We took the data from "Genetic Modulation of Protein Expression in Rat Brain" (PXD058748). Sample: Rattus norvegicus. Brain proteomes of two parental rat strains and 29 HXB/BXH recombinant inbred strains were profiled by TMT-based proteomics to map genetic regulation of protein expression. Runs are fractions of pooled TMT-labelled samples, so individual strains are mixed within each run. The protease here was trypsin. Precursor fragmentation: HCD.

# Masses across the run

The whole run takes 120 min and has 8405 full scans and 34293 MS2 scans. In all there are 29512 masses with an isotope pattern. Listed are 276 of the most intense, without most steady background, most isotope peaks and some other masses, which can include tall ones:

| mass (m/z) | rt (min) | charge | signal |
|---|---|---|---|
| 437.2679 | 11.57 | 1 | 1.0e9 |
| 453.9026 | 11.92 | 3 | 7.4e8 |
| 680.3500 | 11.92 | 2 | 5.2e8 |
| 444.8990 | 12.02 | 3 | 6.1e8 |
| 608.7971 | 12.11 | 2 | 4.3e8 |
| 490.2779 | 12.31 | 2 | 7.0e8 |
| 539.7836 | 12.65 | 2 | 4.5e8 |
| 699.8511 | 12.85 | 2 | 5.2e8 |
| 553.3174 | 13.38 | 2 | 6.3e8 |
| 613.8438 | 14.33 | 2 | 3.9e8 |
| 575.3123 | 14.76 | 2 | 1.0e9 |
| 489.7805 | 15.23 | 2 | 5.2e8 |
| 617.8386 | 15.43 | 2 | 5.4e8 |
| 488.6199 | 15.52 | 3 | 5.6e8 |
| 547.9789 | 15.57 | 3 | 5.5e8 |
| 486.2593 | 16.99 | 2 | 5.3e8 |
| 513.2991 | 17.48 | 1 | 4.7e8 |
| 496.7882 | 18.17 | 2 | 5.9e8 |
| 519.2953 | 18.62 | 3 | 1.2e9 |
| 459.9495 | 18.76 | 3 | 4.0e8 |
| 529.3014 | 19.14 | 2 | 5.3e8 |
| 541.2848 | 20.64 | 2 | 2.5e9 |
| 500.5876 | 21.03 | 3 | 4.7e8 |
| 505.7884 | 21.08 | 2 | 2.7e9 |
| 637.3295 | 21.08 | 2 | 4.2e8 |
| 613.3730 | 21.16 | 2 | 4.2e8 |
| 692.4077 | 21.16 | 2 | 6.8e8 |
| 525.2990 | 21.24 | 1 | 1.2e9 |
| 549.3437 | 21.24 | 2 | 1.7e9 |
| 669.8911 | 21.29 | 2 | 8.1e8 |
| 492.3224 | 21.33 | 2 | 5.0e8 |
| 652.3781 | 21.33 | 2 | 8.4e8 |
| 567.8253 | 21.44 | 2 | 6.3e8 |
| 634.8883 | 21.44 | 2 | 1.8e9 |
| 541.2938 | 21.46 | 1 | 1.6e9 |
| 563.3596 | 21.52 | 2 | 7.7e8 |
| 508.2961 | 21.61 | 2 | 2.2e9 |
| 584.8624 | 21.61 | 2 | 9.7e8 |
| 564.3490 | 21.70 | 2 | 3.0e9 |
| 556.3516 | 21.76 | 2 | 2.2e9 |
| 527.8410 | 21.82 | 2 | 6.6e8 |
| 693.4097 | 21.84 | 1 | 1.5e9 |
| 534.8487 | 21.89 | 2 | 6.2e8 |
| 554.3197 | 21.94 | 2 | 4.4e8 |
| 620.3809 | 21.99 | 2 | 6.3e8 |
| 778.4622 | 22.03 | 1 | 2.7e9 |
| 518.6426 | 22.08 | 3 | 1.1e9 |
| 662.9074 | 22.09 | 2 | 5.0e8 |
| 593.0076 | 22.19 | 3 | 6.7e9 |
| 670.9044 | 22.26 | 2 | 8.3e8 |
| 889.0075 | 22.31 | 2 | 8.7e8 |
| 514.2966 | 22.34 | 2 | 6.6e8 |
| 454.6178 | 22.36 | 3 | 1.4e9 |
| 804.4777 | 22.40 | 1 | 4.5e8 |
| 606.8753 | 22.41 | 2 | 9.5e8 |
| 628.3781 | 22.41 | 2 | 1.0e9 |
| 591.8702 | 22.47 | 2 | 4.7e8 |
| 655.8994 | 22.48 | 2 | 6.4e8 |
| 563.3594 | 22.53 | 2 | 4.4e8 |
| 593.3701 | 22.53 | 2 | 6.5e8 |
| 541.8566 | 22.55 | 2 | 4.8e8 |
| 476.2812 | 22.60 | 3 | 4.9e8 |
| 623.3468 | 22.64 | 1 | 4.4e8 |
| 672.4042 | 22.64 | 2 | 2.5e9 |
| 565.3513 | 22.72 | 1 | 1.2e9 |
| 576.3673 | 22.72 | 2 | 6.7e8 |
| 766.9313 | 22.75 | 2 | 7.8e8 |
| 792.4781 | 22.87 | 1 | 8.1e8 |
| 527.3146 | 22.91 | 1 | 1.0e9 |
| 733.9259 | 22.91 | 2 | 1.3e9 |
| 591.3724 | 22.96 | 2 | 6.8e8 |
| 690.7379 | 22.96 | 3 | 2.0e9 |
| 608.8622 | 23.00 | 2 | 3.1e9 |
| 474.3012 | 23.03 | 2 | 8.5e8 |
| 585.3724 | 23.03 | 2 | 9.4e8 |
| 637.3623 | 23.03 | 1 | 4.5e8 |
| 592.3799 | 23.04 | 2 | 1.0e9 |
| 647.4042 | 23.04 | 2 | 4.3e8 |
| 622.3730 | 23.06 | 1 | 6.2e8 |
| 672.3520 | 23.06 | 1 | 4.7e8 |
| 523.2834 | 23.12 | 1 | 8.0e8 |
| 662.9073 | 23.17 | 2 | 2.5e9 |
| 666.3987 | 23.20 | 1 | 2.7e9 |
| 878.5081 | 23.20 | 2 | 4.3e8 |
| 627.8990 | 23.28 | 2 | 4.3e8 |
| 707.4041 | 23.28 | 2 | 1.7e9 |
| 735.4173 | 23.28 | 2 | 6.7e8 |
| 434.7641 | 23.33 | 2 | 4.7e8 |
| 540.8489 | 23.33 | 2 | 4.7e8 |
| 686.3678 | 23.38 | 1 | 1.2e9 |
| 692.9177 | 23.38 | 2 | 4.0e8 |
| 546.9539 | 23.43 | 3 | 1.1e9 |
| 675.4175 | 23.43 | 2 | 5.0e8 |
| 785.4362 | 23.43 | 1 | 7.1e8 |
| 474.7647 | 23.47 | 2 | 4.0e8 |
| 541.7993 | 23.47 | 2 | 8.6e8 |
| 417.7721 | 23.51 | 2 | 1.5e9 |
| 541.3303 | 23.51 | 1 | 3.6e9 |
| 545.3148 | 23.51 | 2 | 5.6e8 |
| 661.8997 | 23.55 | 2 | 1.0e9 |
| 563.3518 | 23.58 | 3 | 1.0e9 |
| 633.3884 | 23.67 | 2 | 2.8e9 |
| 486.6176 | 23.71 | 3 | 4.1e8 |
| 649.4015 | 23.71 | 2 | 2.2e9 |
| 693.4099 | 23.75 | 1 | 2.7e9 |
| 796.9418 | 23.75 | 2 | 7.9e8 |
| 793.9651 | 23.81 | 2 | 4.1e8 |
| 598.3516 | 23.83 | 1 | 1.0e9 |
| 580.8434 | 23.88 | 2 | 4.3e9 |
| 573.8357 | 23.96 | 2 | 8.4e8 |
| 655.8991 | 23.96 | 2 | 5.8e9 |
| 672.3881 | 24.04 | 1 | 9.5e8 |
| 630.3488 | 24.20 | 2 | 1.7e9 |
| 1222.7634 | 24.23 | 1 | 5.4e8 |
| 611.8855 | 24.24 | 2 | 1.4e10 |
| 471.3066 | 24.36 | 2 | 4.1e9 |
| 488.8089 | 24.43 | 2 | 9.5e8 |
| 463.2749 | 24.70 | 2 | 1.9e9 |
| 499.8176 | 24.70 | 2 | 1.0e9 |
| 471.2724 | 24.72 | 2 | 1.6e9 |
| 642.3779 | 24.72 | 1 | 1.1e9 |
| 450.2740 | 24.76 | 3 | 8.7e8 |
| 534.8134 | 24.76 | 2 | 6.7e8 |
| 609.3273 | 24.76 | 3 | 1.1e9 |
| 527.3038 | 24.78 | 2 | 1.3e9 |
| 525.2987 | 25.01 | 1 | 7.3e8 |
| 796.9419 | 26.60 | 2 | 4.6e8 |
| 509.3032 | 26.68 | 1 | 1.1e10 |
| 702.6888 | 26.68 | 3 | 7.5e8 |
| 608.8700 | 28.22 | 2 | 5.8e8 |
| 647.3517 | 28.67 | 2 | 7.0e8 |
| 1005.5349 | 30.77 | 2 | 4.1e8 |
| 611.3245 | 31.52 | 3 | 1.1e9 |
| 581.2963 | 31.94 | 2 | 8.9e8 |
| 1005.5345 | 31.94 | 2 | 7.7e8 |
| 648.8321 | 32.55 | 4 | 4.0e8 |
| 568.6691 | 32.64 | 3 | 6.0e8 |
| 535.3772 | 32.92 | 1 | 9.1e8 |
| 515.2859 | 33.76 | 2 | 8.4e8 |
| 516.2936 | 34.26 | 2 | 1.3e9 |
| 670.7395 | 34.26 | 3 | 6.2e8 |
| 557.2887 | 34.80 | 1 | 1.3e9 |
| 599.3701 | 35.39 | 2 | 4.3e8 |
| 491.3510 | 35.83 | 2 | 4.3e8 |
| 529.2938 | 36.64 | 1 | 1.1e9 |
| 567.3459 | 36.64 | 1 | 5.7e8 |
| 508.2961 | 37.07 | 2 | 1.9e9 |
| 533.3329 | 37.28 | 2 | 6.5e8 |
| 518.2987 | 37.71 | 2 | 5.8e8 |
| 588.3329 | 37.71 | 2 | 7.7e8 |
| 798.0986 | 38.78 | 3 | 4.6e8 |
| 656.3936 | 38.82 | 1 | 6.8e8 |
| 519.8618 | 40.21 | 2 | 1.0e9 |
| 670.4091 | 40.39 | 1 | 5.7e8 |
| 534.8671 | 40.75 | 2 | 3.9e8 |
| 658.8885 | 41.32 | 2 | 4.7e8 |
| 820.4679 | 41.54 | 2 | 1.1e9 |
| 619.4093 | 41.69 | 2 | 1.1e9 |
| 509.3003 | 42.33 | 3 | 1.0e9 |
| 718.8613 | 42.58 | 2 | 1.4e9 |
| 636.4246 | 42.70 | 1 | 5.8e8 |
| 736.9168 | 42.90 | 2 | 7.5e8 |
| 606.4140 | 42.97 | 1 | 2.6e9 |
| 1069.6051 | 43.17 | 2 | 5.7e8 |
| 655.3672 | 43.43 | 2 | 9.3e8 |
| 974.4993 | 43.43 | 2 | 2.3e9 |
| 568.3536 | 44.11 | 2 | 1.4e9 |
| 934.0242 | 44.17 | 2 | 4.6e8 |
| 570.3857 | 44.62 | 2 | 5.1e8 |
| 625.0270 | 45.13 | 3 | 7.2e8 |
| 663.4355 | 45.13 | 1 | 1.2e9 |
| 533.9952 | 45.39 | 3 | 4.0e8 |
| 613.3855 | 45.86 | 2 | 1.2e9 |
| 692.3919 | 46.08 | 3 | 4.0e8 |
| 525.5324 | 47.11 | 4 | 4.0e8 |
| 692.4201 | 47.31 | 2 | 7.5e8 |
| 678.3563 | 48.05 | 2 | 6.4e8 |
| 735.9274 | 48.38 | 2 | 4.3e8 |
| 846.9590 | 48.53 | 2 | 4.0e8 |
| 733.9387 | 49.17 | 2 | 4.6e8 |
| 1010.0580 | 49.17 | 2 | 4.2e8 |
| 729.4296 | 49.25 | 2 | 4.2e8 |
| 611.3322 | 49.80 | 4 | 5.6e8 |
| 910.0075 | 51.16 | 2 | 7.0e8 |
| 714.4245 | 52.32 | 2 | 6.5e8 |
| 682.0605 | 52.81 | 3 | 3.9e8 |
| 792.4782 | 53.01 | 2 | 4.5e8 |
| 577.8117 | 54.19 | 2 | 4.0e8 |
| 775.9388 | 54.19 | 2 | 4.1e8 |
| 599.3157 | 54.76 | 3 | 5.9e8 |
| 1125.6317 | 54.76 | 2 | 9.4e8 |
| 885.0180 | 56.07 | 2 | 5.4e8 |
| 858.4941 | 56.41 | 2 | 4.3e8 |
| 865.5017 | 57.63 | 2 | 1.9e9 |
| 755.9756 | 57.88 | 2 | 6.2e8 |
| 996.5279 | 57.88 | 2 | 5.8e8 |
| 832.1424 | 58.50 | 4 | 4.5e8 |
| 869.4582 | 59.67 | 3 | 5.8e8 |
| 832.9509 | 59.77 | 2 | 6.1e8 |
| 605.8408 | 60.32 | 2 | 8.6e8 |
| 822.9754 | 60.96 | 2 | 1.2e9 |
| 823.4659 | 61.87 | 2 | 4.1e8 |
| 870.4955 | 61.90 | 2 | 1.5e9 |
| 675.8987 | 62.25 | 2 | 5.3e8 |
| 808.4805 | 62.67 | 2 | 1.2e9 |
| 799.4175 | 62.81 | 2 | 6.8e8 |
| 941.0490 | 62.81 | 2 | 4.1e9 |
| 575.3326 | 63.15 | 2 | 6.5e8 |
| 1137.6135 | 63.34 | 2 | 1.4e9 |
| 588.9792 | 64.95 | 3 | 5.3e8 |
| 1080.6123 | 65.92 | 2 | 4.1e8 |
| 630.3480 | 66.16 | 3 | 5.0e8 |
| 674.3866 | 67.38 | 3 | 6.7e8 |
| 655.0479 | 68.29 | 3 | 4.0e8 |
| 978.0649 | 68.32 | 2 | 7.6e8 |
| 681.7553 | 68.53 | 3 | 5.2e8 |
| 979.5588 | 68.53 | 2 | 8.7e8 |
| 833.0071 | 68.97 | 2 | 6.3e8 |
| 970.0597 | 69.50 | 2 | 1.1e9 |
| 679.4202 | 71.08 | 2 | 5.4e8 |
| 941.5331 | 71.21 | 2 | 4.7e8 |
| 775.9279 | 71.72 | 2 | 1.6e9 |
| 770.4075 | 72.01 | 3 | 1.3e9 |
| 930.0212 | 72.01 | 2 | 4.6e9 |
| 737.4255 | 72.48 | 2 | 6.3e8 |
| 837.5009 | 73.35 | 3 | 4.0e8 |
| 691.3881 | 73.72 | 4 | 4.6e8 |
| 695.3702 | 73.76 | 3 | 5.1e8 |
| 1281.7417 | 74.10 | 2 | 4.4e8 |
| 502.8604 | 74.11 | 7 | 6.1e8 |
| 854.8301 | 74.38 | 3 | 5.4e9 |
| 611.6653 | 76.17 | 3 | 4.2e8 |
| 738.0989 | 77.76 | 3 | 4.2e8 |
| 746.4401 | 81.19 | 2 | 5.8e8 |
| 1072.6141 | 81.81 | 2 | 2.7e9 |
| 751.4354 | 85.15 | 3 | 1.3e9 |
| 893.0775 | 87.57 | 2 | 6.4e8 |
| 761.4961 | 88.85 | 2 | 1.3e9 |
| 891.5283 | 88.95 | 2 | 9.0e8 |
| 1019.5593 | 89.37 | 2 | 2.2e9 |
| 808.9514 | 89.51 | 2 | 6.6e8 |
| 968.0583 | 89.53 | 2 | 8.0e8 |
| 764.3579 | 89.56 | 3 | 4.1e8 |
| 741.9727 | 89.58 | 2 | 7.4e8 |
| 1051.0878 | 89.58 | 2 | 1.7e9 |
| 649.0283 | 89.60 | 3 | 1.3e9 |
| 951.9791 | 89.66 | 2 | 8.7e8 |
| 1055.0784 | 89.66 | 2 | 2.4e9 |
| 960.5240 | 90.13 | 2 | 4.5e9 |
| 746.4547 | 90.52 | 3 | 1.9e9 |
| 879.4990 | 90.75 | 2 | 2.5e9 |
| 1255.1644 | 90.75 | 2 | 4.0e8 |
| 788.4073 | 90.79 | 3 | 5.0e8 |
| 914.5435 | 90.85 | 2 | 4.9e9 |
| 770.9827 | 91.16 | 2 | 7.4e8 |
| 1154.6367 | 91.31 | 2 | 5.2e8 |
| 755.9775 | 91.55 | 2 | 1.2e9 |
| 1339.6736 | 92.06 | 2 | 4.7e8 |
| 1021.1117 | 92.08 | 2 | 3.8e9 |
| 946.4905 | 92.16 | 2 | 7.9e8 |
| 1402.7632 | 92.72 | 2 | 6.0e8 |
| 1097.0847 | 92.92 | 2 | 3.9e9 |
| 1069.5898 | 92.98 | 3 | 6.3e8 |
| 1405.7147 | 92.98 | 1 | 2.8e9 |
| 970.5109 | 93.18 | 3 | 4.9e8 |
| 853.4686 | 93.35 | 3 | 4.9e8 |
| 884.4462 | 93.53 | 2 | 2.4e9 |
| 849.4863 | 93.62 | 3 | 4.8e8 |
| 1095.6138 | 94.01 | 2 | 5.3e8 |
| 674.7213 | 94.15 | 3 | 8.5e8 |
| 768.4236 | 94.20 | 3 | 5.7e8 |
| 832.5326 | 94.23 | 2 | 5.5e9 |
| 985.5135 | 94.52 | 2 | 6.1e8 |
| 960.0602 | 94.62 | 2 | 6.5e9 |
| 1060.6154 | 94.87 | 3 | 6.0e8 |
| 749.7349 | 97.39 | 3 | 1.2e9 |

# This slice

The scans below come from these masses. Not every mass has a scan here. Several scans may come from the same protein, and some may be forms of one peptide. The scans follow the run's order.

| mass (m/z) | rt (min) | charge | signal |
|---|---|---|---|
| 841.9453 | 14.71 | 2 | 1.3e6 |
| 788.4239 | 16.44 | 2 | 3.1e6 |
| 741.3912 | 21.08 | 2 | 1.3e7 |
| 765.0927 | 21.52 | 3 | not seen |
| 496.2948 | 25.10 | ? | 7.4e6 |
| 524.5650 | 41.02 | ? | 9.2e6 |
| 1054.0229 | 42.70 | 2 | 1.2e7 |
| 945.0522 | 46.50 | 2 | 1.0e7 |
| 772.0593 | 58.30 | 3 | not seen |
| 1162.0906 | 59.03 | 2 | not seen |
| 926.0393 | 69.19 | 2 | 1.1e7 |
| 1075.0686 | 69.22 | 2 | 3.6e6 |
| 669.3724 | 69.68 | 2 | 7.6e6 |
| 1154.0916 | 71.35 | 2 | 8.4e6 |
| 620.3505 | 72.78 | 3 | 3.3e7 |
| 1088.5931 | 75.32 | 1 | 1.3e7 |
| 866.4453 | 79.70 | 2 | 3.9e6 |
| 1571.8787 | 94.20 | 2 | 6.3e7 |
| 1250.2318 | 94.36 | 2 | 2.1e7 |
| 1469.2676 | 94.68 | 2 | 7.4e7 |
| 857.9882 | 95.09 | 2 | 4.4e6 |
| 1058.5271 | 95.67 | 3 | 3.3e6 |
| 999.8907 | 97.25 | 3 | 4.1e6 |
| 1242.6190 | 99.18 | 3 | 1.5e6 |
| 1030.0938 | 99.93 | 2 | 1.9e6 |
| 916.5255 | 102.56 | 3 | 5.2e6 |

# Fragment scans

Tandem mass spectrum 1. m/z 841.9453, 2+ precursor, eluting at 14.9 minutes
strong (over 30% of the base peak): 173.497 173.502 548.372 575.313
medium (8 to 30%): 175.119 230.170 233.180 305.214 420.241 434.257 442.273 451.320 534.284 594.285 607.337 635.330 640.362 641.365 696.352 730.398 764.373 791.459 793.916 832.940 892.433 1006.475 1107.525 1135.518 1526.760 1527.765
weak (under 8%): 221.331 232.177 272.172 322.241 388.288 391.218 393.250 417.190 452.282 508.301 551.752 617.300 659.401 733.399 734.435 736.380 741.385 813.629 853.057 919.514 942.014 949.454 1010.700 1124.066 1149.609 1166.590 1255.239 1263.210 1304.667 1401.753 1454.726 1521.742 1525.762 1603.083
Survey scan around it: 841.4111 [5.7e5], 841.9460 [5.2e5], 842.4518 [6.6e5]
Best match: (+304.21)-DNTEQGGEPK(+304.21) (very strong)
Fragment assignments:
mz,ion
451.320,y1
548.372,y2
734.435,y4
791.459,y5
919.514,y6
1149.609,y8
575.313,y8(2+)
420.241,b1
534.284,b2
635.330,b3
764.373,b4
892.433,b5
949.454,b6
1006.475,b7
1135.518,b8
659.401,y3-H2O
607.337,a3
736.380,a4
1107.525,a8
832.940,precursor-H2O(2+)
305.214,whole tag

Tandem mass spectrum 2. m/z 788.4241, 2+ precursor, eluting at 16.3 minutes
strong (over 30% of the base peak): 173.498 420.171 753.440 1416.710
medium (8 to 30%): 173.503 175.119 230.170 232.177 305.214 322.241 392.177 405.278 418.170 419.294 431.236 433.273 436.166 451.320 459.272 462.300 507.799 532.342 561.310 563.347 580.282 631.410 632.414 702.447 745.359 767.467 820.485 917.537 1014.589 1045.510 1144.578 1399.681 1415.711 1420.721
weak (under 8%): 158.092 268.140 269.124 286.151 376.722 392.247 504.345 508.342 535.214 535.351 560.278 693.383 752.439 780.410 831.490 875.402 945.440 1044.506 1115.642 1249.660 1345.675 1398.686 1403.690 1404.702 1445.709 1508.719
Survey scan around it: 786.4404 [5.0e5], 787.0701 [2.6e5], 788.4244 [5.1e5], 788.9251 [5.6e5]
Best match: (+304.21)-QVVAEGQEGAQR (very strong)
Fragment assignments:
mz,ion
175.119,y1
431.236,y4
560.278,y5
745.359,y7
945.440,y9
1044.506,y10
433.273,b1
532.342,b2
631.410,b3
702.447,b4
831.490,b5
158.092,y1-NH3
286.151,y2-NH3
405.278,a1
504.345,a2
305.214,whole tag

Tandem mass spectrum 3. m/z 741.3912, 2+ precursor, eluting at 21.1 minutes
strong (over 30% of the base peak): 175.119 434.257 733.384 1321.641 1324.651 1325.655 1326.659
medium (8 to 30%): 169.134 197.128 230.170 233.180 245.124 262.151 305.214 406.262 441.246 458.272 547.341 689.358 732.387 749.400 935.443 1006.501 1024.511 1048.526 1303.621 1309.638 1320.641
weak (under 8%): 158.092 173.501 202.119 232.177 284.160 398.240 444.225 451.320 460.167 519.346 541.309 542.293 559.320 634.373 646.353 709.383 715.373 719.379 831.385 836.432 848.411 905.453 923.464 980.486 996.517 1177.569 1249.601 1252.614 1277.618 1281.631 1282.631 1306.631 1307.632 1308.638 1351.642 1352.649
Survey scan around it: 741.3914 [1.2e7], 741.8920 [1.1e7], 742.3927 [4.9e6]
Best match: (+304.21)-EISDSSTPVSR (very strong)
Fragment assignments:
mz,ion
175.119,y1
262.151,y2
458.272,y4
559.320,y5
646.353,y6
733.384,y7
848.411,y8
935.443,y9
1048.526,y10
434.257,b1
547.341,b2
634.373,b3
749.400,b4
836.432,b5
923.464,b6
1024.511,b7
158.092,y1-NH3
245.124,y2-NH3
441.246,y4-NH3
541.309,y5-H2O
542.293,y5-NH3
715.373,y7-H2O
831.385,y8-NH3
905.453,b6-H2O
1006.501,b7-H2O
406.262,a1
519.346,a2
996.517,a7
732.387,precursor-H2O(2+)
169.134,int(PV-CO)
197.128,int(PV)
284.160,int(PVS)
305.214,whole tag

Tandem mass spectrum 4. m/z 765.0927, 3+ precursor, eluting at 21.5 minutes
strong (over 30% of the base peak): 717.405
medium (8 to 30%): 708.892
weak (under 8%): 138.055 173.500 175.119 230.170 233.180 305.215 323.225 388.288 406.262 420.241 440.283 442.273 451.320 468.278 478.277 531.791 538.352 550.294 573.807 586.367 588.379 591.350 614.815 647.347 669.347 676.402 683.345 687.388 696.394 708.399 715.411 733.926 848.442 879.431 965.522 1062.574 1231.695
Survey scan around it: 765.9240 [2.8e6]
Best match: (+304.21)-TVQGSGHQEHINIHK(+304.21) (strong)
Fragment assignments:
mz,ion
451.320,y1
588.379,y2
406.262,b1
550.294,b8(2+)
614.815,b9(2+)
683.345,b10(2+)
305.215,whole tag

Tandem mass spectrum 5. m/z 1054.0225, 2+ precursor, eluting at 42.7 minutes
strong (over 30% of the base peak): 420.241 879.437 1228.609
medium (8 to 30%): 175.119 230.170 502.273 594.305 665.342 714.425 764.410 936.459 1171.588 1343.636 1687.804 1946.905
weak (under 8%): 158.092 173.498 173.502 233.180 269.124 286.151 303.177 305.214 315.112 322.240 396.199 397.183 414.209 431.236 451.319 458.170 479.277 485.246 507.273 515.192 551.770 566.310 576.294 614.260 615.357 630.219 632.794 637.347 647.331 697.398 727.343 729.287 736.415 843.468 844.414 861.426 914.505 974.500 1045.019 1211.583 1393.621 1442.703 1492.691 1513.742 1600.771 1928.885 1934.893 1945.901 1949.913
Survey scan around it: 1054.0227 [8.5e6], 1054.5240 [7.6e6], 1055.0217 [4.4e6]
Best match: (+304.21)-DSSAVDGPC(+57.02)AEVLAQQR (very strong)
Fragment assignments:
mz,ion
175.119,y1
303.177,y2
431.236,y3
502.273,y4
615.357,y5
714.425,y6
843.468,y7
914.505,y8
1171.588,y10
1228.609,y11
1343.636,y12
1442.703,y13
1513.742,y14
1600.771,y15
1687.804,y16
844.414,y16(2+)
420.241,b1
507.273,b2
594.305,b3
665.342,b4
764.410,b5
879.437,b6
936.459,b7
1393.621,b11
1492.691,b12
158.092,y1-NH3
286.151,y2-NH3
414.209,y3-NH3
485.246,y4-NH3
697.398,y6-NH3
1211.583,y11-NH3
576.294,b3-H2O
647.331,b4-H2O
861.426,b6-H2O
479.277,a2
566.310,a3
637.347,a4
736.415,a5
1045.019,precursor-H2O(2+)
315.112,int(GPC(+57.02))
458.170,int(PC(+57.02)AE)
305.214,whole tag

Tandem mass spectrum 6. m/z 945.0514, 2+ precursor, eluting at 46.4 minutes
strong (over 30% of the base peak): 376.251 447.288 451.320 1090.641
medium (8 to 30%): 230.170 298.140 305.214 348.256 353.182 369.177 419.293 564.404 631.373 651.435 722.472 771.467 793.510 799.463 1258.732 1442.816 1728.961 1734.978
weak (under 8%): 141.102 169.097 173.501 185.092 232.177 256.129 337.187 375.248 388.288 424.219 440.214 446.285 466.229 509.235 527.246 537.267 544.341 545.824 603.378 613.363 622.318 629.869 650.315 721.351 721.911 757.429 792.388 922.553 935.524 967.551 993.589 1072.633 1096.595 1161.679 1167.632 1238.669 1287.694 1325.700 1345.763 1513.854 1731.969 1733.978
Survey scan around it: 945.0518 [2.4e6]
Best match: (+304.21)-AAPSPAPAEAASLK(+304.21) (very strong)
Fragment assignments:
mz,ion
451.320,y1
564.404,y2
651.435,y3
722.472,y4
793.510,y5
922.553,y6
993.589,y7
1090.641,y8
545.824,y8(2+)
1161.679,y9
1258.732,y10
629.869,y10(2+)
1345.763,y11
1442.816,y12
721.911,y12(2+)
1513.854,y13
757.429,y13(2+)
376.251,b1
447.288,b2
544.341,b3
631.373,b4
799.463,b6
967.551,b8
1096.595,b9
1167.632,b10
1238.669,b11
1325.700,b12
1072.633,y8-H2O
613.363,b4-H2O
348.256,a1
419.293,a2
603.378,a4
771.467,a6
141.102,int(AP-CO)
169.097,int(AP)
185.092,int(PS)
256.129,int(APS)
298.140,int(PAE)
337.187,int(PAPA)
353.182,int(APSP)
369.177,int(APAE)
440.214,int(PAEAA)
466.229,int(PAPAE)
527.246,int(PAEAAS)
537.267,int(PAPAEA)
305.214,whole tag

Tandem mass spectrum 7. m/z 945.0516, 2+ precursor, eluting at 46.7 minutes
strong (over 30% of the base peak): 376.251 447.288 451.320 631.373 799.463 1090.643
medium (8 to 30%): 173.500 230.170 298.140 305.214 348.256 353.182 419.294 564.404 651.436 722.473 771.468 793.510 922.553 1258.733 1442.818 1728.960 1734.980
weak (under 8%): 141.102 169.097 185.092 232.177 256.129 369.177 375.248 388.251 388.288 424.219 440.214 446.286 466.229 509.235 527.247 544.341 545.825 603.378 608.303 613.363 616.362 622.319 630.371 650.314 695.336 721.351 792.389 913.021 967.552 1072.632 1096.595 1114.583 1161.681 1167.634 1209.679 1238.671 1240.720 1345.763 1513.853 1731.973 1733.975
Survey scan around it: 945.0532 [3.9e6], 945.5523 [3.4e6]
Same precursor as scan 6 and at about the same time. Shared peaks include scan 6's y6, y8, y8(2+), y9, y10, y11, y12 and y13.
Best match: (+304.21)-AAPSPAPAEAASLK(+304.21) (very strong)
Fragment assignments:
mz,ion
451.320,y1
564.404,y2
651.436,y3
722.473,y4
793.510,y5
922.553,y6
1090.643,y8
545.825,y8(2+)
1161.681,y9
1258.733,y10
1345.763,y11
1442.818,y12
1513.853,y13
376.251,b1
447.288,b2
544.341,b3
631.373,b4
799.463,b6
967.552,b8
1096.595,b9
1167.634,b10
1238.671,b11
1072.632,y8-H2O
1240.720,y10-H2O
613.363,b4-H2O
348.256,a1
419.294,a2
603.378,a4
771.468,a6
141.102,int(AP-CO)
169.097,int(AP)
185.092,int(PS)
256.129,int(APS)
298.140,int(PAE)
353.182,int(APSP)
369.177,int(APAE)
440.214,int(PAEAA)
466.229,int(PAPAE)
527.247,int(PAEAAS)
305.214,whole tag

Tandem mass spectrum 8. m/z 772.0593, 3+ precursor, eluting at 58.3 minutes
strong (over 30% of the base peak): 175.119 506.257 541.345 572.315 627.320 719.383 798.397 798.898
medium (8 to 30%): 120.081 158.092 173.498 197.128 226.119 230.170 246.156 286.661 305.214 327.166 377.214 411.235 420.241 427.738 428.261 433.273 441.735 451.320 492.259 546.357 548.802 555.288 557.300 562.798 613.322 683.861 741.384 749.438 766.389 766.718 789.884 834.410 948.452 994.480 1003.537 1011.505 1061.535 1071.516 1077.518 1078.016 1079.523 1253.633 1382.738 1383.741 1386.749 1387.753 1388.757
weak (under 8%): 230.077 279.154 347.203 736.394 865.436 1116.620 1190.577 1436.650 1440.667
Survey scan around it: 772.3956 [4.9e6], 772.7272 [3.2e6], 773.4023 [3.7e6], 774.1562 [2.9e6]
Best match: (+304.21)-RYEEELEINDFPQTAR (very strong)
Fragment assignments:
mz,ion
175.119,y1
246.156,y2
347.203,y3
572.315,y5
286.661,y5(2+)
719.383,y6
834.410,y7
948.452,y8
1061.535,y9
1190.577,y10
377.214,b3(2+)
441.735,b4(2+)
1011.505,b5
506.257,b5(2+)
562.798,b6(2+)
1253.633,b7
627.320,b7(2+)
683.861,b8(2+)
798.397,b10(2+)
158.092,y1-NH3
555.288,y5-NH3
736.394,b3-NH3
865.436,b4-NH3
994.480,b5-NH3
789.884,b10-NH3(2+)
766.389,precursor-NH3(3+)
226.119,int(PQ)
230.077,int(ND)
327.166,int(PQT)
120.081,imm F
305.214,whole tag
766.718,precursor-NH3(3+)+i
798.898,b10(2+)+i

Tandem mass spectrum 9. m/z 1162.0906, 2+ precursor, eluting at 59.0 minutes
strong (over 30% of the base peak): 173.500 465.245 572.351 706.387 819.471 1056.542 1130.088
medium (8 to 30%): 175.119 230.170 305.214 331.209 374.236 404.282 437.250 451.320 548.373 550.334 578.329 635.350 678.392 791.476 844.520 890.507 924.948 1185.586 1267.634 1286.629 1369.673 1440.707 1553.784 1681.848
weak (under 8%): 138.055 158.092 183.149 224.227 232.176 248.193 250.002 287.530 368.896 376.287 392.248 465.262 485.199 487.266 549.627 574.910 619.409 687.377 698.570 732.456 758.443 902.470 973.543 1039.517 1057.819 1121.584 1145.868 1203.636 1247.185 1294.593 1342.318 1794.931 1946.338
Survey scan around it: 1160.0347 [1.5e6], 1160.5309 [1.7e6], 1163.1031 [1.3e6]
Best match: (+304.21)-C(+57.02)IGAIAM(+15.99)TEPGAGSDLQGVR (very strong)
Fragment assignments:
mz,ion
175.119,y1
331.209,y3
572.351,y5
687.377,y6
902.470,y9
1056.542,y11
1185.586,y12
1286.629,y13
465.245,b1
578.329,b2
635.350,b3
706.387,b4
819.471,b5
890.507,b6
1267.634,b9
158.092,y1-NH3
1039.517,y11-NH3
1369.673,y14-CH4SO
1440.707,y15-CH4SO
1553.784,y16-CH4SO
1681.848,y18-CH4SO
1794.931,y19-CH4SO
973.543,b7-CH4SO
1203.636,b9-CH4SO
437.250,a1
550.334,a2
678.392,a4
791.476,a5
1130.088,precursor-CH4SO(2+)
485.199,int(PGAGSD)
305.214,whole tag

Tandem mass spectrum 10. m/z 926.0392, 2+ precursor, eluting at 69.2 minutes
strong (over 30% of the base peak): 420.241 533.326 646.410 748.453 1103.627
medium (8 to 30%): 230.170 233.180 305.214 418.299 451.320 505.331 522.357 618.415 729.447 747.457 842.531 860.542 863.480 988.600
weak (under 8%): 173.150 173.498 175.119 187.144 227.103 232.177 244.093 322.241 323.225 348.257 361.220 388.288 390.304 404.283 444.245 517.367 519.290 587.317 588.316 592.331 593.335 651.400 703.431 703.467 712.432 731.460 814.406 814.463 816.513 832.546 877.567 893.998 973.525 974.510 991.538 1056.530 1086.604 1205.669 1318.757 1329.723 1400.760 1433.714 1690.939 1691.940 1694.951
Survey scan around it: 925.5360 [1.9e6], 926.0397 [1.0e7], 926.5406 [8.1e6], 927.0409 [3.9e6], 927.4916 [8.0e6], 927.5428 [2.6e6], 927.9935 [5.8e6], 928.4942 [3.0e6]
Best match: (+304.21)-DLITLQDPEAK(+304.21) (very strong)
Fragment assignments:
mz,ion
451.320,y1
522.357,y2
651.400,y3
748.453,y4
863.480,y5
991.538,y6
1205.669,y8
1318.757,y9
420.241,b1
533.326,b2
646.410,b3
747.457,b4
860.542,b5
988.600,b6
1103.627,b7
1329.723,b9
1400.760,b10
973.525,y6-H2O
974.510,y6-NH3
729.447,b4-H2O
842.531,b5-H2O
1086.604,b7-NH3
505.331,a2
618.415,a3
832.546,a5
227.103,int(PE)
244.093,int(QD)
305.214,whole tag

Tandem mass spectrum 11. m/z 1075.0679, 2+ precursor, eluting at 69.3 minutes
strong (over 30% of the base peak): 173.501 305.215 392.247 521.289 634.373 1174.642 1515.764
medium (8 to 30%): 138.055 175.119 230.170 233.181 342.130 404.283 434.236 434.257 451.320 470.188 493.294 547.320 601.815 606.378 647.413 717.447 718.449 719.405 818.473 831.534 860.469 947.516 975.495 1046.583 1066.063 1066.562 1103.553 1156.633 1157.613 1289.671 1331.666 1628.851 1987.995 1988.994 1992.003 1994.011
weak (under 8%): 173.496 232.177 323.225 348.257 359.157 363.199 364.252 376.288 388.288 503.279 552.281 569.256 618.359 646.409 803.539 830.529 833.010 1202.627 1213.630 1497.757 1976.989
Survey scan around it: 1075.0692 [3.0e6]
Best match: (+304.21)-SELPEDQVEVTALASTR (very strong)
Fragment assignments:
mz,ion
175.119,y1
363.199,y3
434.236,y4
547.320,y5
618.359,y6
719.405,y7
818.473,y8
947.516,y9
1046.583,y10
1174.642,y11
1289.671,y12
1515.764,y14
1628.851,y15
392.247,b1
521.289,b2
634.373,b3
860.469,b5
975.495,b6
1103.553,b7
1202.627,b8
1331.666,b9
1156.633,y11-H2O
1157.613,y11-NH3
1497.757,y14-H2O
503.279,b2-H2O
364.252,a1
493.294,a2
606.378,a3
1066.063,precursor-H2O(2+)
1066.562,precursor-NH3(2+)
342.130,int(PED)
470.188,int(PEDQ)
569.256,int(PEDQV)
305.215,whole tag

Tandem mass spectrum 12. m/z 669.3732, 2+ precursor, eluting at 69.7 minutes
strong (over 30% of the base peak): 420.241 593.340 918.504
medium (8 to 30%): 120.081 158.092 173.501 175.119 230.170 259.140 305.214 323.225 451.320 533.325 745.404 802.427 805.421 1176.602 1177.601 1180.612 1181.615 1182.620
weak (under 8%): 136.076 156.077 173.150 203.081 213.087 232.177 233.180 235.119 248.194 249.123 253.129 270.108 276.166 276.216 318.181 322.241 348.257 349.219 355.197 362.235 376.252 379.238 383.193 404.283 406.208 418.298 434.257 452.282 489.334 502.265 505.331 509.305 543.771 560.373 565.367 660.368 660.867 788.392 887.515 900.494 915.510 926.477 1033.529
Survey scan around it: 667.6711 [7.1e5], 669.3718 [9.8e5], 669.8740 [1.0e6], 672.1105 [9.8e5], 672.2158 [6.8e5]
Best match: (+304.21)-DLPDGLFTR (very strong)
Fragment assignments:
mz,ion
175.119,y1
276.166,y2
593.340,y5
805.421,y7
918.504,y8
420.241,b1
533.325,b2
745.404,b4
802.427,b5
915.510,b6
158.092,y1-NH3
259.140,y2-NH3
406.208,y3-NH3
788.392,y7-NH3
900.494,y8-H2O
505.331,a2
887.515,a6
660.368,precursor-H2O(2+)
213.087,int(PD)
249.123,int(FT)
270.108,int(PDG)
318.181,int(GLF)
383.193,int(LPDG)
120.081,imm F
305.214,whole tag
660.867,precursor-H2O(2+)+i

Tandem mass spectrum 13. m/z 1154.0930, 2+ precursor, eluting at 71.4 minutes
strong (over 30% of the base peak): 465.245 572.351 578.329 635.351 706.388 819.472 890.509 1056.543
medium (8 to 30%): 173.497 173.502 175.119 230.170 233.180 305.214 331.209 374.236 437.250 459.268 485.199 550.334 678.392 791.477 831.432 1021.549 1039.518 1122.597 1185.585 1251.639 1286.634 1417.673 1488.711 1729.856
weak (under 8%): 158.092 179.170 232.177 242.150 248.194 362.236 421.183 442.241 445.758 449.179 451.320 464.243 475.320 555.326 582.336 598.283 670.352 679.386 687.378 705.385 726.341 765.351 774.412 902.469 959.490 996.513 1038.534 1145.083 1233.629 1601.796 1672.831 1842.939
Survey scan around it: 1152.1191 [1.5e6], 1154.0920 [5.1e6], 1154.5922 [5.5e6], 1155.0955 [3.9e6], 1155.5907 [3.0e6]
Compared with scan 9, this peptide measures about 16.00 Da lighter. Shared peaks include that scan's y1, y3, y5, y6, y9, y11, y12 and y13. Shifted by that mass: that scan's b9 to 1251.639.
Best match: (+304.21)-C(+57.02)IGAIAMTEPGAGSDLQGVR (very strong)
Fragment assignments:
mz,ion
175.119,y1
331.209,y3
459.268,y4
572.351,y5
687.378,y6
774.412,y7
831.432,y8
902.469,y9
959.490,y10
1056.543,y11
1185.585,y12
1286.634,y13
1417.673,y14
1488.711,y15
1601.796,y16
1672.831,y17
1729.856,y18
1842.939,y19
465.245,b1
578.329,b2
635.351,b3
706.388,b4
819.472,b5
890.509,b6
1021.549,b7
1122.597,b8
1251.639,b9
158.092,y1-NH3
442.241,y4-NH3
555.326,y5-NH3
670.352,y6-NH3
1038.534,y11-H2O
1039.518,y11-NH3
1233.629,b9-H2O
437.250,a1
550.334,a2
678.392,a4
791.477,a5
1145.083,precursor-H2O(2+)
242.150,int(LQ)
485.199,int(PGAGSD)
305.214,whole tag

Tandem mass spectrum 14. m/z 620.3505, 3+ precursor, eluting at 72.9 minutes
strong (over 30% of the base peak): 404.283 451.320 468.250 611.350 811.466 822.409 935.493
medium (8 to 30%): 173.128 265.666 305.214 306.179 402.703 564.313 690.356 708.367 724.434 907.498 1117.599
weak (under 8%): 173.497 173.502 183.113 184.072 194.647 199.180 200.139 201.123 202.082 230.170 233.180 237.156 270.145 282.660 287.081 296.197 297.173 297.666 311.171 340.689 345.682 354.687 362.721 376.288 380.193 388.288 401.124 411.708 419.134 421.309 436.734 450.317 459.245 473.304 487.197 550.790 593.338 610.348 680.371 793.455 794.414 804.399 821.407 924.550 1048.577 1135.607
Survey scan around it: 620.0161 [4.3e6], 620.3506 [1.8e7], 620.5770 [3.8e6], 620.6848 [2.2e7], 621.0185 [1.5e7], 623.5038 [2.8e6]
Best match: (+304.21)-VC(+57.02)GSNLLSIC(+57.02)K(+304.21) (very strong)
Fragment assignments:
mz,ion
451.320,y1
611.350,y2
306.179,y2(2+)
724.434,y3
362.721,y3(2+)
811.466,y4
924.550,y5
404.283,b1
564.313,b2
708.367,b4
822.409,b5
935.493,b6
1048.577,b7
1135.607,b8
297.666,y2-NH3(2+)
793.455,y4-H2O
690.356,b4-H2O
804.399,b5-H2O
1117.599,b8-H2O
376.288,a1
593.338,a3
680.371,a4
794.414,a5
907.498,a6
173.128,int(LS-CO)
183.113,int(LS-H2O)
184.072,int(SN-H2O)
201.123,int(LS)
202.082,int(SN)
419.134,int(C(+57.02)GSN)
305.214,whole tag

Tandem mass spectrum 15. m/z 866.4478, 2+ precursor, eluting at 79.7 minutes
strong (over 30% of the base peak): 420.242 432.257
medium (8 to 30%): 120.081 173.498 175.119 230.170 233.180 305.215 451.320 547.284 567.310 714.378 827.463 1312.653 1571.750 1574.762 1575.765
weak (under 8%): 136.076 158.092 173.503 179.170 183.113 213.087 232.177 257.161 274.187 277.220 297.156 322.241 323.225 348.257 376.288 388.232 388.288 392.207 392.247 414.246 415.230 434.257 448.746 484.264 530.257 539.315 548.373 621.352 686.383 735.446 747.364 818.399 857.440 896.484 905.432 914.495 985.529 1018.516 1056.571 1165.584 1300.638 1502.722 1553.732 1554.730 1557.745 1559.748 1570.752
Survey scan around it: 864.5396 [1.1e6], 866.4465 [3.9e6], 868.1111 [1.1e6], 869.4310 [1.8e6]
Best match: (+304.21)-DFFLSAAEDGTVR (very strong)
Fragment assignments:
mz,ion
175.119,y1
274.187,y2
432.257,y4
547.284,y5
747.364,y7
818.399,y8
905.432,y9
1018.516,y10
1165.584,y11
1312.653,y12
420.242,b1
567.310,b2
714.378,b3
827.463,b4
914.495,b5
985.529,b6
1056.571,b7
1300.638,b9
158.092,y1-NH3
257.161,y2-NH3
414.246,y4-H2O
415.230,y4-NH3
530.257,y5-NH3
896.484,b5-H2O
392.247,a1
539.315,a2
686.383,a3
857.440,precursor-H2O(2+)
120.081,imm F
305.215,whole tag

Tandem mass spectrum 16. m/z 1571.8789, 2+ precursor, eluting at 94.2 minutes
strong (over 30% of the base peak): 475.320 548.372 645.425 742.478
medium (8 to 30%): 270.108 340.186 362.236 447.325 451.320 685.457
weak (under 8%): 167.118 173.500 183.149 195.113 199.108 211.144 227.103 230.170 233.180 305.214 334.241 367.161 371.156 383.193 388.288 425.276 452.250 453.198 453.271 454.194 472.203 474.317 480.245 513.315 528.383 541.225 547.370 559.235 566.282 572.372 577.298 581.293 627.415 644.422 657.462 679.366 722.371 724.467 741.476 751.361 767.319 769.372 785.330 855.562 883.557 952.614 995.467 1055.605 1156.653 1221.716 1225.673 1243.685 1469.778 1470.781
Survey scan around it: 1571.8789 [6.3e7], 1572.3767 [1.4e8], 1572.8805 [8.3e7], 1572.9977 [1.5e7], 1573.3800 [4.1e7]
Best match: (+304.21)-GIPLPTGDTSPEPELLPGDPLPPPK(+304.21) (very strong)
Fragment assignments:
mz,ion
451.320,y1
548.372,y2
645.425,y3
742.478,y4
855.562,y5
952.614,y6
1221.716,y9
362.236,b1
475.320,b2
572.372,b3
685.457,b4
883.557,b6
1055.605,b8
1156.653,b9
1243.685,b10
1469.778,b12
627.415,y3-H2O
724.467,y4-H2O
1225.673,b10-H2O
334.241,a1
447.325,a2
657.462,a4
167.118,int(PP-CO)
183.149,int(IP-CO)
195.113,int(PP)
199.108,int(PT)
211.144,int(IP)
227.103,int(PE)
270.108,int(PGD)
340.186,int(PEL)
367.161,int(PGDP)
371.156,int(PTGD)
383.193,int(LPGD)
453.198,int(PEPE)
453.271,int(PELL)
472.203,int(PTGDT)
480.245,int(PGDPL)
559.235,int(PTGDTS)
566.282,int(PEPEL)
577.298,int(PGDPLP)
581.293,int(PLPTGD)
679.366,int(PEPELL)
305.214,whole tag
1470.781,b12+i

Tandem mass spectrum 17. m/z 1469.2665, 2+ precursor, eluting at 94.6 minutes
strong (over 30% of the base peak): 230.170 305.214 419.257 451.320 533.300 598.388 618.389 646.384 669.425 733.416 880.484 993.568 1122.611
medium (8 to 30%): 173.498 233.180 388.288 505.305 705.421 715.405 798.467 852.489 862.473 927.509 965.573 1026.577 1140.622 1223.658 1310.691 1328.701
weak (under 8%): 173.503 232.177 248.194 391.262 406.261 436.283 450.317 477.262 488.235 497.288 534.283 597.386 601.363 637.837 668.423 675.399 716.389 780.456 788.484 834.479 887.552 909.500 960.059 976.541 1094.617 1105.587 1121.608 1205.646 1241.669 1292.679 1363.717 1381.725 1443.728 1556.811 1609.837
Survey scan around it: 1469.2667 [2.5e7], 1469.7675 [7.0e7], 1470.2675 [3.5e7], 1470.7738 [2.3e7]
Best match: (+304.21)-NNLSFIETSALDSTNVEEAFK(+304.21) (very strong)
Fragment assignments:
mz,ion
451.320,y1
598.388,y2
669.425,y3
798.467,y4
927.509,y5
1026.577,y6
1140.622,y7
1241.669,y8
1328.701,y9
1443.728,y10
1556.811,y11
419.257,b1
533.300,b2
646.384,b3
733.416,b4
880.484,b5
993.568,b6
1122.611,b7
1223.658,b8
1310.691,b9
1381.725,b10
1609.837,b12
780.456,y4-H2O
909.500,y5-H2O
715.405,b4-H2O
716.389,b4-NH3
862.473,b5-H2O
976.541,b6-NH3
1105.587,b7-NH3
1205.646,b8-H2O
1292.679,b9-H2O
1363.717,b10-H2O
391.262,a1
505.305,a2
618.389,a3
705.421,a4
852.489,a5
965.573,a6
1094.617,a7
305.214,whole tag

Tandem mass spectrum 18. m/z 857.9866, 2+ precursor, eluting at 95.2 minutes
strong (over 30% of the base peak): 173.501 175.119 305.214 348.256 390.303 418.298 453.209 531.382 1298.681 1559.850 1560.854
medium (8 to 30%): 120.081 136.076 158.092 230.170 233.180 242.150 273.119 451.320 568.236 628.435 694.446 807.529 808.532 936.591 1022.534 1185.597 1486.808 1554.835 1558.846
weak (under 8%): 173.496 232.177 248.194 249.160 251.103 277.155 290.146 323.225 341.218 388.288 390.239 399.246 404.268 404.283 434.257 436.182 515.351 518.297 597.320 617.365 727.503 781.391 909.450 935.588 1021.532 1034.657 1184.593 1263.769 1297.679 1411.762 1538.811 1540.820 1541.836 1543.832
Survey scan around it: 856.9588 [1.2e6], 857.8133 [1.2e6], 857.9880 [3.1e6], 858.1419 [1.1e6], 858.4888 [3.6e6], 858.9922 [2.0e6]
Best match: (+304.21)-ILYLQVLDYDR (very strong)
Fragment assignments:
mz,ion
175.119,y1
290.146,y2
453.209,y3
568.236,y4
1021.532,y8
1184.593,y9
1297.679,y10
418.298,b1
531.382,b2
694.446,b3
807.529,b4
935.588,b5
1034.657,b6
158.092,y1-NH3
273.119,y2-NH3
436.182,y3-NH3
390.303,a1
242.150,int(LQ)
249.160,int(LY-CO)
277.155,int(LY)
341.218,int(LQV)
390.239,int(LYL)
518.297,int(LYLQ)
136.076,imm Y
305.214,whole tag

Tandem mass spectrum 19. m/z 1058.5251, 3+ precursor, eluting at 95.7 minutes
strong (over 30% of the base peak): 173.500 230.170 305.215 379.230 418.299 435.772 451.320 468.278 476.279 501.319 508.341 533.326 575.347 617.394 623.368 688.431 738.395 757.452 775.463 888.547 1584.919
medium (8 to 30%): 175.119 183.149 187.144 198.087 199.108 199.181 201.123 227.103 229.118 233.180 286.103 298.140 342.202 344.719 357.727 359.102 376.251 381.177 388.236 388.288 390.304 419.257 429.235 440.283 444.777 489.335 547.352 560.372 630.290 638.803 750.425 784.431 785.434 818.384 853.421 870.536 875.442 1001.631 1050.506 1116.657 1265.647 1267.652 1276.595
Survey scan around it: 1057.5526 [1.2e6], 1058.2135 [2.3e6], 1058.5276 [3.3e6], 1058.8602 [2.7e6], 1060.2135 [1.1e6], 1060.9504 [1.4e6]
Best match: (+304.21)-NGVISLIDC(+57.02)TLLDDPENM(+15.99)DDDGK(+304.21) (very strong)
Fragment assignments:
mz,ion
451.320,y1
508.341,y2
623.368,y3
738.395,y4
853.421,y5
419.257,b1
476.279,b2
575.347,b3
688.431,b4
775.463,b5
888.547,b6
1001.631,b7
1116.657,b8
1050.506,y7-CH4SO
1276.595,y9-CH4SO
757.452,b5-H2O
870.536,b6-H2O
547.352,a3
199.108,int(PE-CO)
201.123,int(IS)
227.103,int(PE)
229.118,int(ID)
342.202,int(LID)
429.235,int(SLID)
305.215,whole tag

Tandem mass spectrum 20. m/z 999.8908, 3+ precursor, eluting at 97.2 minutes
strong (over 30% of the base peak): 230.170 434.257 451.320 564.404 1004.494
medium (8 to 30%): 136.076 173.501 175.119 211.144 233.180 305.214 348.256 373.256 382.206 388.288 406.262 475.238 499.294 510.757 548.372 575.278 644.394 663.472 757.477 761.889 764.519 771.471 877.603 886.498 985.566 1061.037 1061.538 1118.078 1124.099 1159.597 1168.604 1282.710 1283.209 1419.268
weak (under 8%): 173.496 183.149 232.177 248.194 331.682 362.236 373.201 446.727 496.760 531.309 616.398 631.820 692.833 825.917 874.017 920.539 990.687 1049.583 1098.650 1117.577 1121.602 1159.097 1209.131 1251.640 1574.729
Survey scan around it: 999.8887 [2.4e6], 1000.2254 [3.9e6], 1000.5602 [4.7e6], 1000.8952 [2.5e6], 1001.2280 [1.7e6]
Best match: (+304.21)-EPLIYESDRDGAIEDIITVLK(+304.21) (very strong)
Fragment assignments:
mz,ion
451.320,y1
564.404,y2
663.472,y3
764.519,y4
877.603,y5
990.687,y6
874.017,y13(2+)
1282.710,y20(2+)
434.257,b1
531.309,b2
644.394,b3
757.477,b4
920.539,b5
1049.583,b6
1251.640,b8
761.889,b10(2+)
825.917,b12(2+)
1004.494,b15(2+)
1061.037,b16(2+)
1117.577,b17(2+)
1159.097,b18-H2O(2+)
1159.597,b18-NH3(2+)
1209.131,b19-NH3(2+)
406.262,a1
616.398,a3
183.149,int(PL-CO)
211.144,int(PL)
136.076,imm Y
305.214,whole tag
1061.538,b16(2+)+i
1118.078,b17(2+)+i
1283.209,y20(2+)+i

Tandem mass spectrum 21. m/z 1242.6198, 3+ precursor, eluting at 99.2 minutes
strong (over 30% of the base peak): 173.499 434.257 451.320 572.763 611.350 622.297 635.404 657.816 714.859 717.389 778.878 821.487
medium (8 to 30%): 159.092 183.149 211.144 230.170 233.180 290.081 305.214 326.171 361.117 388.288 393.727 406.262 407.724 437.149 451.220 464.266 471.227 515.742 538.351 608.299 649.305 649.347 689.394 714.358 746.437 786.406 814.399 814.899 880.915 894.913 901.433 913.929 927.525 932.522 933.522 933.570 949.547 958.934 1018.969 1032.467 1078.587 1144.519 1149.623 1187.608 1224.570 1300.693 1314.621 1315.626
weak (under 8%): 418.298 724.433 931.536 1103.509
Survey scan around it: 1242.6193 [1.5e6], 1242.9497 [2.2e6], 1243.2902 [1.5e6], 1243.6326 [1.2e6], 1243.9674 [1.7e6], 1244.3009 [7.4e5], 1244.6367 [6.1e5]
Best match: (+304.21)-TQDHDENVALEAC(+57.02)EFWLTLAEQPIC(+57.02)K(+304.21) (very strong)
Fragment assignments:
mz,ion
451.320,y1
611.350,y2
724.433,y3
821.487,y4
949.547,y5
1078.587,y6
1149.623,y7
406.262,b1
649.347,b3
786.406,b4
901.433,b5
451.220,b5(2+)
515.742,b6(2+)
1144.519,b7
572.763,b7(2+)
622.297,b8(2+)
1314.621,b9
657.816,b9(2+)
714.358,b10(2+)
778.878,b11(2+)
814.399,b12(2+)
958.934,b14(2+)
1032.467,b15(2+)
932.522,y5-NH3
649.305,b9-NH3(2+)
1315.626,b20-H2O(2+)
183.149,int(PI-CO)
211.144,int(PI)
290.081,int(C(+57.02)E)
361.117,int(EAC(+57.02))
437.149,int(C(+57.02)EF)
159.092,imm W
305.214,whole tag
714.859,b10(2+)+i
814.899,b12(2+)+i
933.522,y5-NH3+i

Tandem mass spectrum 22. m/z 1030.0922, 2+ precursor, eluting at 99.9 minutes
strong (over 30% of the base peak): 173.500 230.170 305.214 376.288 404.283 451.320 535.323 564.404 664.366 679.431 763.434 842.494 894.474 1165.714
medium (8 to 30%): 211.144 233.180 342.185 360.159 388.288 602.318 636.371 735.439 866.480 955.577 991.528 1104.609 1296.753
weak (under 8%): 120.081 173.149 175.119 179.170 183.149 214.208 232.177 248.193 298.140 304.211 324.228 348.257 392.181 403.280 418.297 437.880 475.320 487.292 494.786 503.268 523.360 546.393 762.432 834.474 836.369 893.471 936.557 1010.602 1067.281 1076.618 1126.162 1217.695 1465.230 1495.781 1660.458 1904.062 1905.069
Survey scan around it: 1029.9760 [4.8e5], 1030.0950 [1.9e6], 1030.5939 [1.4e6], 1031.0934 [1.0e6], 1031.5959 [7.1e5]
Best match: (+304.21)-VMEVMPLIYDLK(+304.21) (very strong)
Fragment assignments:
mz,ion
451.320,y1
564.404,y2
679.431,y3
842.494,y4
955.577,y5
1165.714,y7
1296.753,y8
404.283,b1
535.323,b2
664.366,b3
763.434,b4
894.474,b5
991.528,b6
1104.609,b7
1217.695,b8
1495.781,b10
546.393,y2-H2O
376.288,a1
636.371,a3
735.439,a4
866.480,a5
1076.618,a7
183.149,int(PL-CO)
211.144,int(PL)
324.228,int(PLI)
342.185,int(MPL)
360.159,int(MEV)
392.181,int(IYD)
487.292,int(PLIY)
602.318,int(PLIYD)
305.214,whole tag

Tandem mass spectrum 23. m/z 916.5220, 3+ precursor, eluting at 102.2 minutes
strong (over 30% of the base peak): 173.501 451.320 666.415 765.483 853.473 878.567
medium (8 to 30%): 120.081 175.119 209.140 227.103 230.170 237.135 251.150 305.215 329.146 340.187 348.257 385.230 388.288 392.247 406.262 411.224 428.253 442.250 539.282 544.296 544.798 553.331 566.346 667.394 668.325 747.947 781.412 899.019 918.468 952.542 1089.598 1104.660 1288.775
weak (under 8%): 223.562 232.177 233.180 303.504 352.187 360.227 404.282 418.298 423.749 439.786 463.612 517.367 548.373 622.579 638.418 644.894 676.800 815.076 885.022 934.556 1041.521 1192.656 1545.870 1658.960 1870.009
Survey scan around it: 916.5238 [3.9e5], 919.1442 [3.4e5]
Best match: (+304.21)-TFLVIPELAQELHVWTDK(+304.21) (very strong)
Fragment assignments:
mz,ion
451.320,y1
566.346,y2
667.394,y3
853.473,y4
952.542,y5
1089.598,y6
1870.009,y13
406.262,b1
553.331,b2
666.415,b3
765.483,b4
878.567,b5
1104.660,b7
1288.775,b9
1658.960,b12
638.418,a3
209.140,int(HV-CO)
227.103,int(PE)
237.135,int(HV)
251.150,int(LH)
329.146,int(AQE)
340.187,int(IPE)
360.227,int(FLV)
411.224,int(PELA)
539.282,int(PELAQ)
668.325,int(PELAQE)
120.081,imm F
305.215,whole tag

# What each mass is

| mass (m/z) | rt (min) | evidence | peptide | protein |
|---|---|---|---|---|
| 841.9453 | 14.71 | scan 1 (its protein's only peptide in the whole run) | (+304.21)-DNTEQGGEPK(+304.21) | Cabin1 (rests on one peptide) |
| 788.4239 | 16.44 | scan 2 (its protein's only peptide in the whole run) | (+304.21)-QVVAEGQEGAQR | Prx (rests on one peptide) |
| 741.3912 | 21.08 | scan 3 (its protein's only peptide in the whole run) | (+304.21)-EISDSSTPVSR | Uggt1 (rests on one peptide) |
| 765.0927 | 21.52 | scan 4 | (+304.21)-TVQGSGHQEHINIHK(+304.21) | Cttn |
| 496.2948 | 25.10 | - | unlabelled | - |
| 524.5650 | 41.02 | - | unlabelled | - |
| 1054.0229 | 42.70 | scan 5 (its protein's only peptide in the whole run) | (+304.21)-DSSAVDGPC(+57.02)AEVLAQQR | Rasal1 (rests on one peptide) |
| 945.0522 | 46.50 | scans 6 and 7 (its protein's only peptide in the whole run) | (+304.21)-AAPSPAPAEAASLK(+304.21) | Bag3 (rests on one peptide) |
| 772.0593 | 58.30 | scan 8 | (+304.21)-RYEEELEINDFPQTAR | Ddx46 |
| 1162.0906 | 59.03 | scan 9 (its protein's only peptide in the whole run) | (+304.21)-C(+57.02)IGAIAM(+15.99)TEPGAGSDLQGVR | Acadl (rests on one peptide) |
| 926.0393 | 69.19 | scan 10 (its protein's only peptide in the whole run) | (+304.21)-DLITLQDPEAK(+304.21) | Cyb5r2 (rests on one peptide) |
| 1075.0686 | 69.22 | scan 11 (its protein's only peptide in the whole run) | (+304.21)-SELPEDQVEVTALASTR | Dagla (rests on one peptide) |
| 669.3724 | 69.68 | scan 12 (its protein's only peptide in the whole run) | (+304.21)-DLPDGLFTR | Arap1 (rests on one peptide) |
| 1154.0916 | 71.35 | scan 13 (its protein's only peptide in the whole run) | (+304.21)-C(+57.02)IGAIAMTEPGAGSDLQGVR | Acadl (rests on one peptide) |
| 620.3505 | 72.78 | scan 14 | (+304.21)-VC(+57.02)GSNLLSIC(+57.02)K(+304.21) | Plp1 |
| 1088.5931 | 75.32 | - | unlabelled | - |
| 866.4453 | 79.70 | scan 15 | (+304.21)-DFFLSAAEDGTVR | Eml5 |
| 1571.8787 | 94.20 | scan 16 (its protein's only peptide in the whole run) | (+304.21)-GIPLPTGDTSPEPELLPGDPLPPPK(+304.21) | Eif3g (rests on one peptide) |
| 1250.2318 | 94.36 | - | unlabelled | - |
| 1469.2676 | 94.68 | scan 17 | (+304.21)-NNLSFIETSALDSTNVEEAFK(+304.21) | Rab11b |
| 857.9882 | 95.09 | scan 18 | (+304.21)-ILYLQVLDYDR | Syt7 (or a close relative) |
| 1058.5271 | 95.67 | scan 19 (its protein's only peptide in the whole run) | (+304.21)-NGVISLIDC(+57.02)TLLDDPENM(+15.99)DDDGK(+304.21) | Rasgrf1 (rests on one peptide) |
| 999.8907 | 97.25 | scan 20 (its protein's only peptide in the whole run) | (+304.21)-EPLIYESDRDGAIEDIITVLK(+304.21) | Fmnl1 (rests on one peptide) |
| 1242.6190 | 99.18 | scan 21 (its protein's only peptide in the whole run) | (+304.21)-TQDHDENVALEAC(+57.02)EFWLTLAEQPIC(+57.02)K(+304.21) | Tnpo2 (rests on one peptide) |
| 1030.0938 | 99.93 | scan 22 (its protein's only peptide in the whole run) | (+304.21)-VMEVMPLIYDLK(+304.21) | Pdpr (rests on one peptide) |
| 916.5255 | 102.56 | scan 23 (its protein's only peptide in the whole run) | (+304.21)-TFLVIPELAQELHVWTDK(+304.21) | Nt5c2 (rests on one peptide) |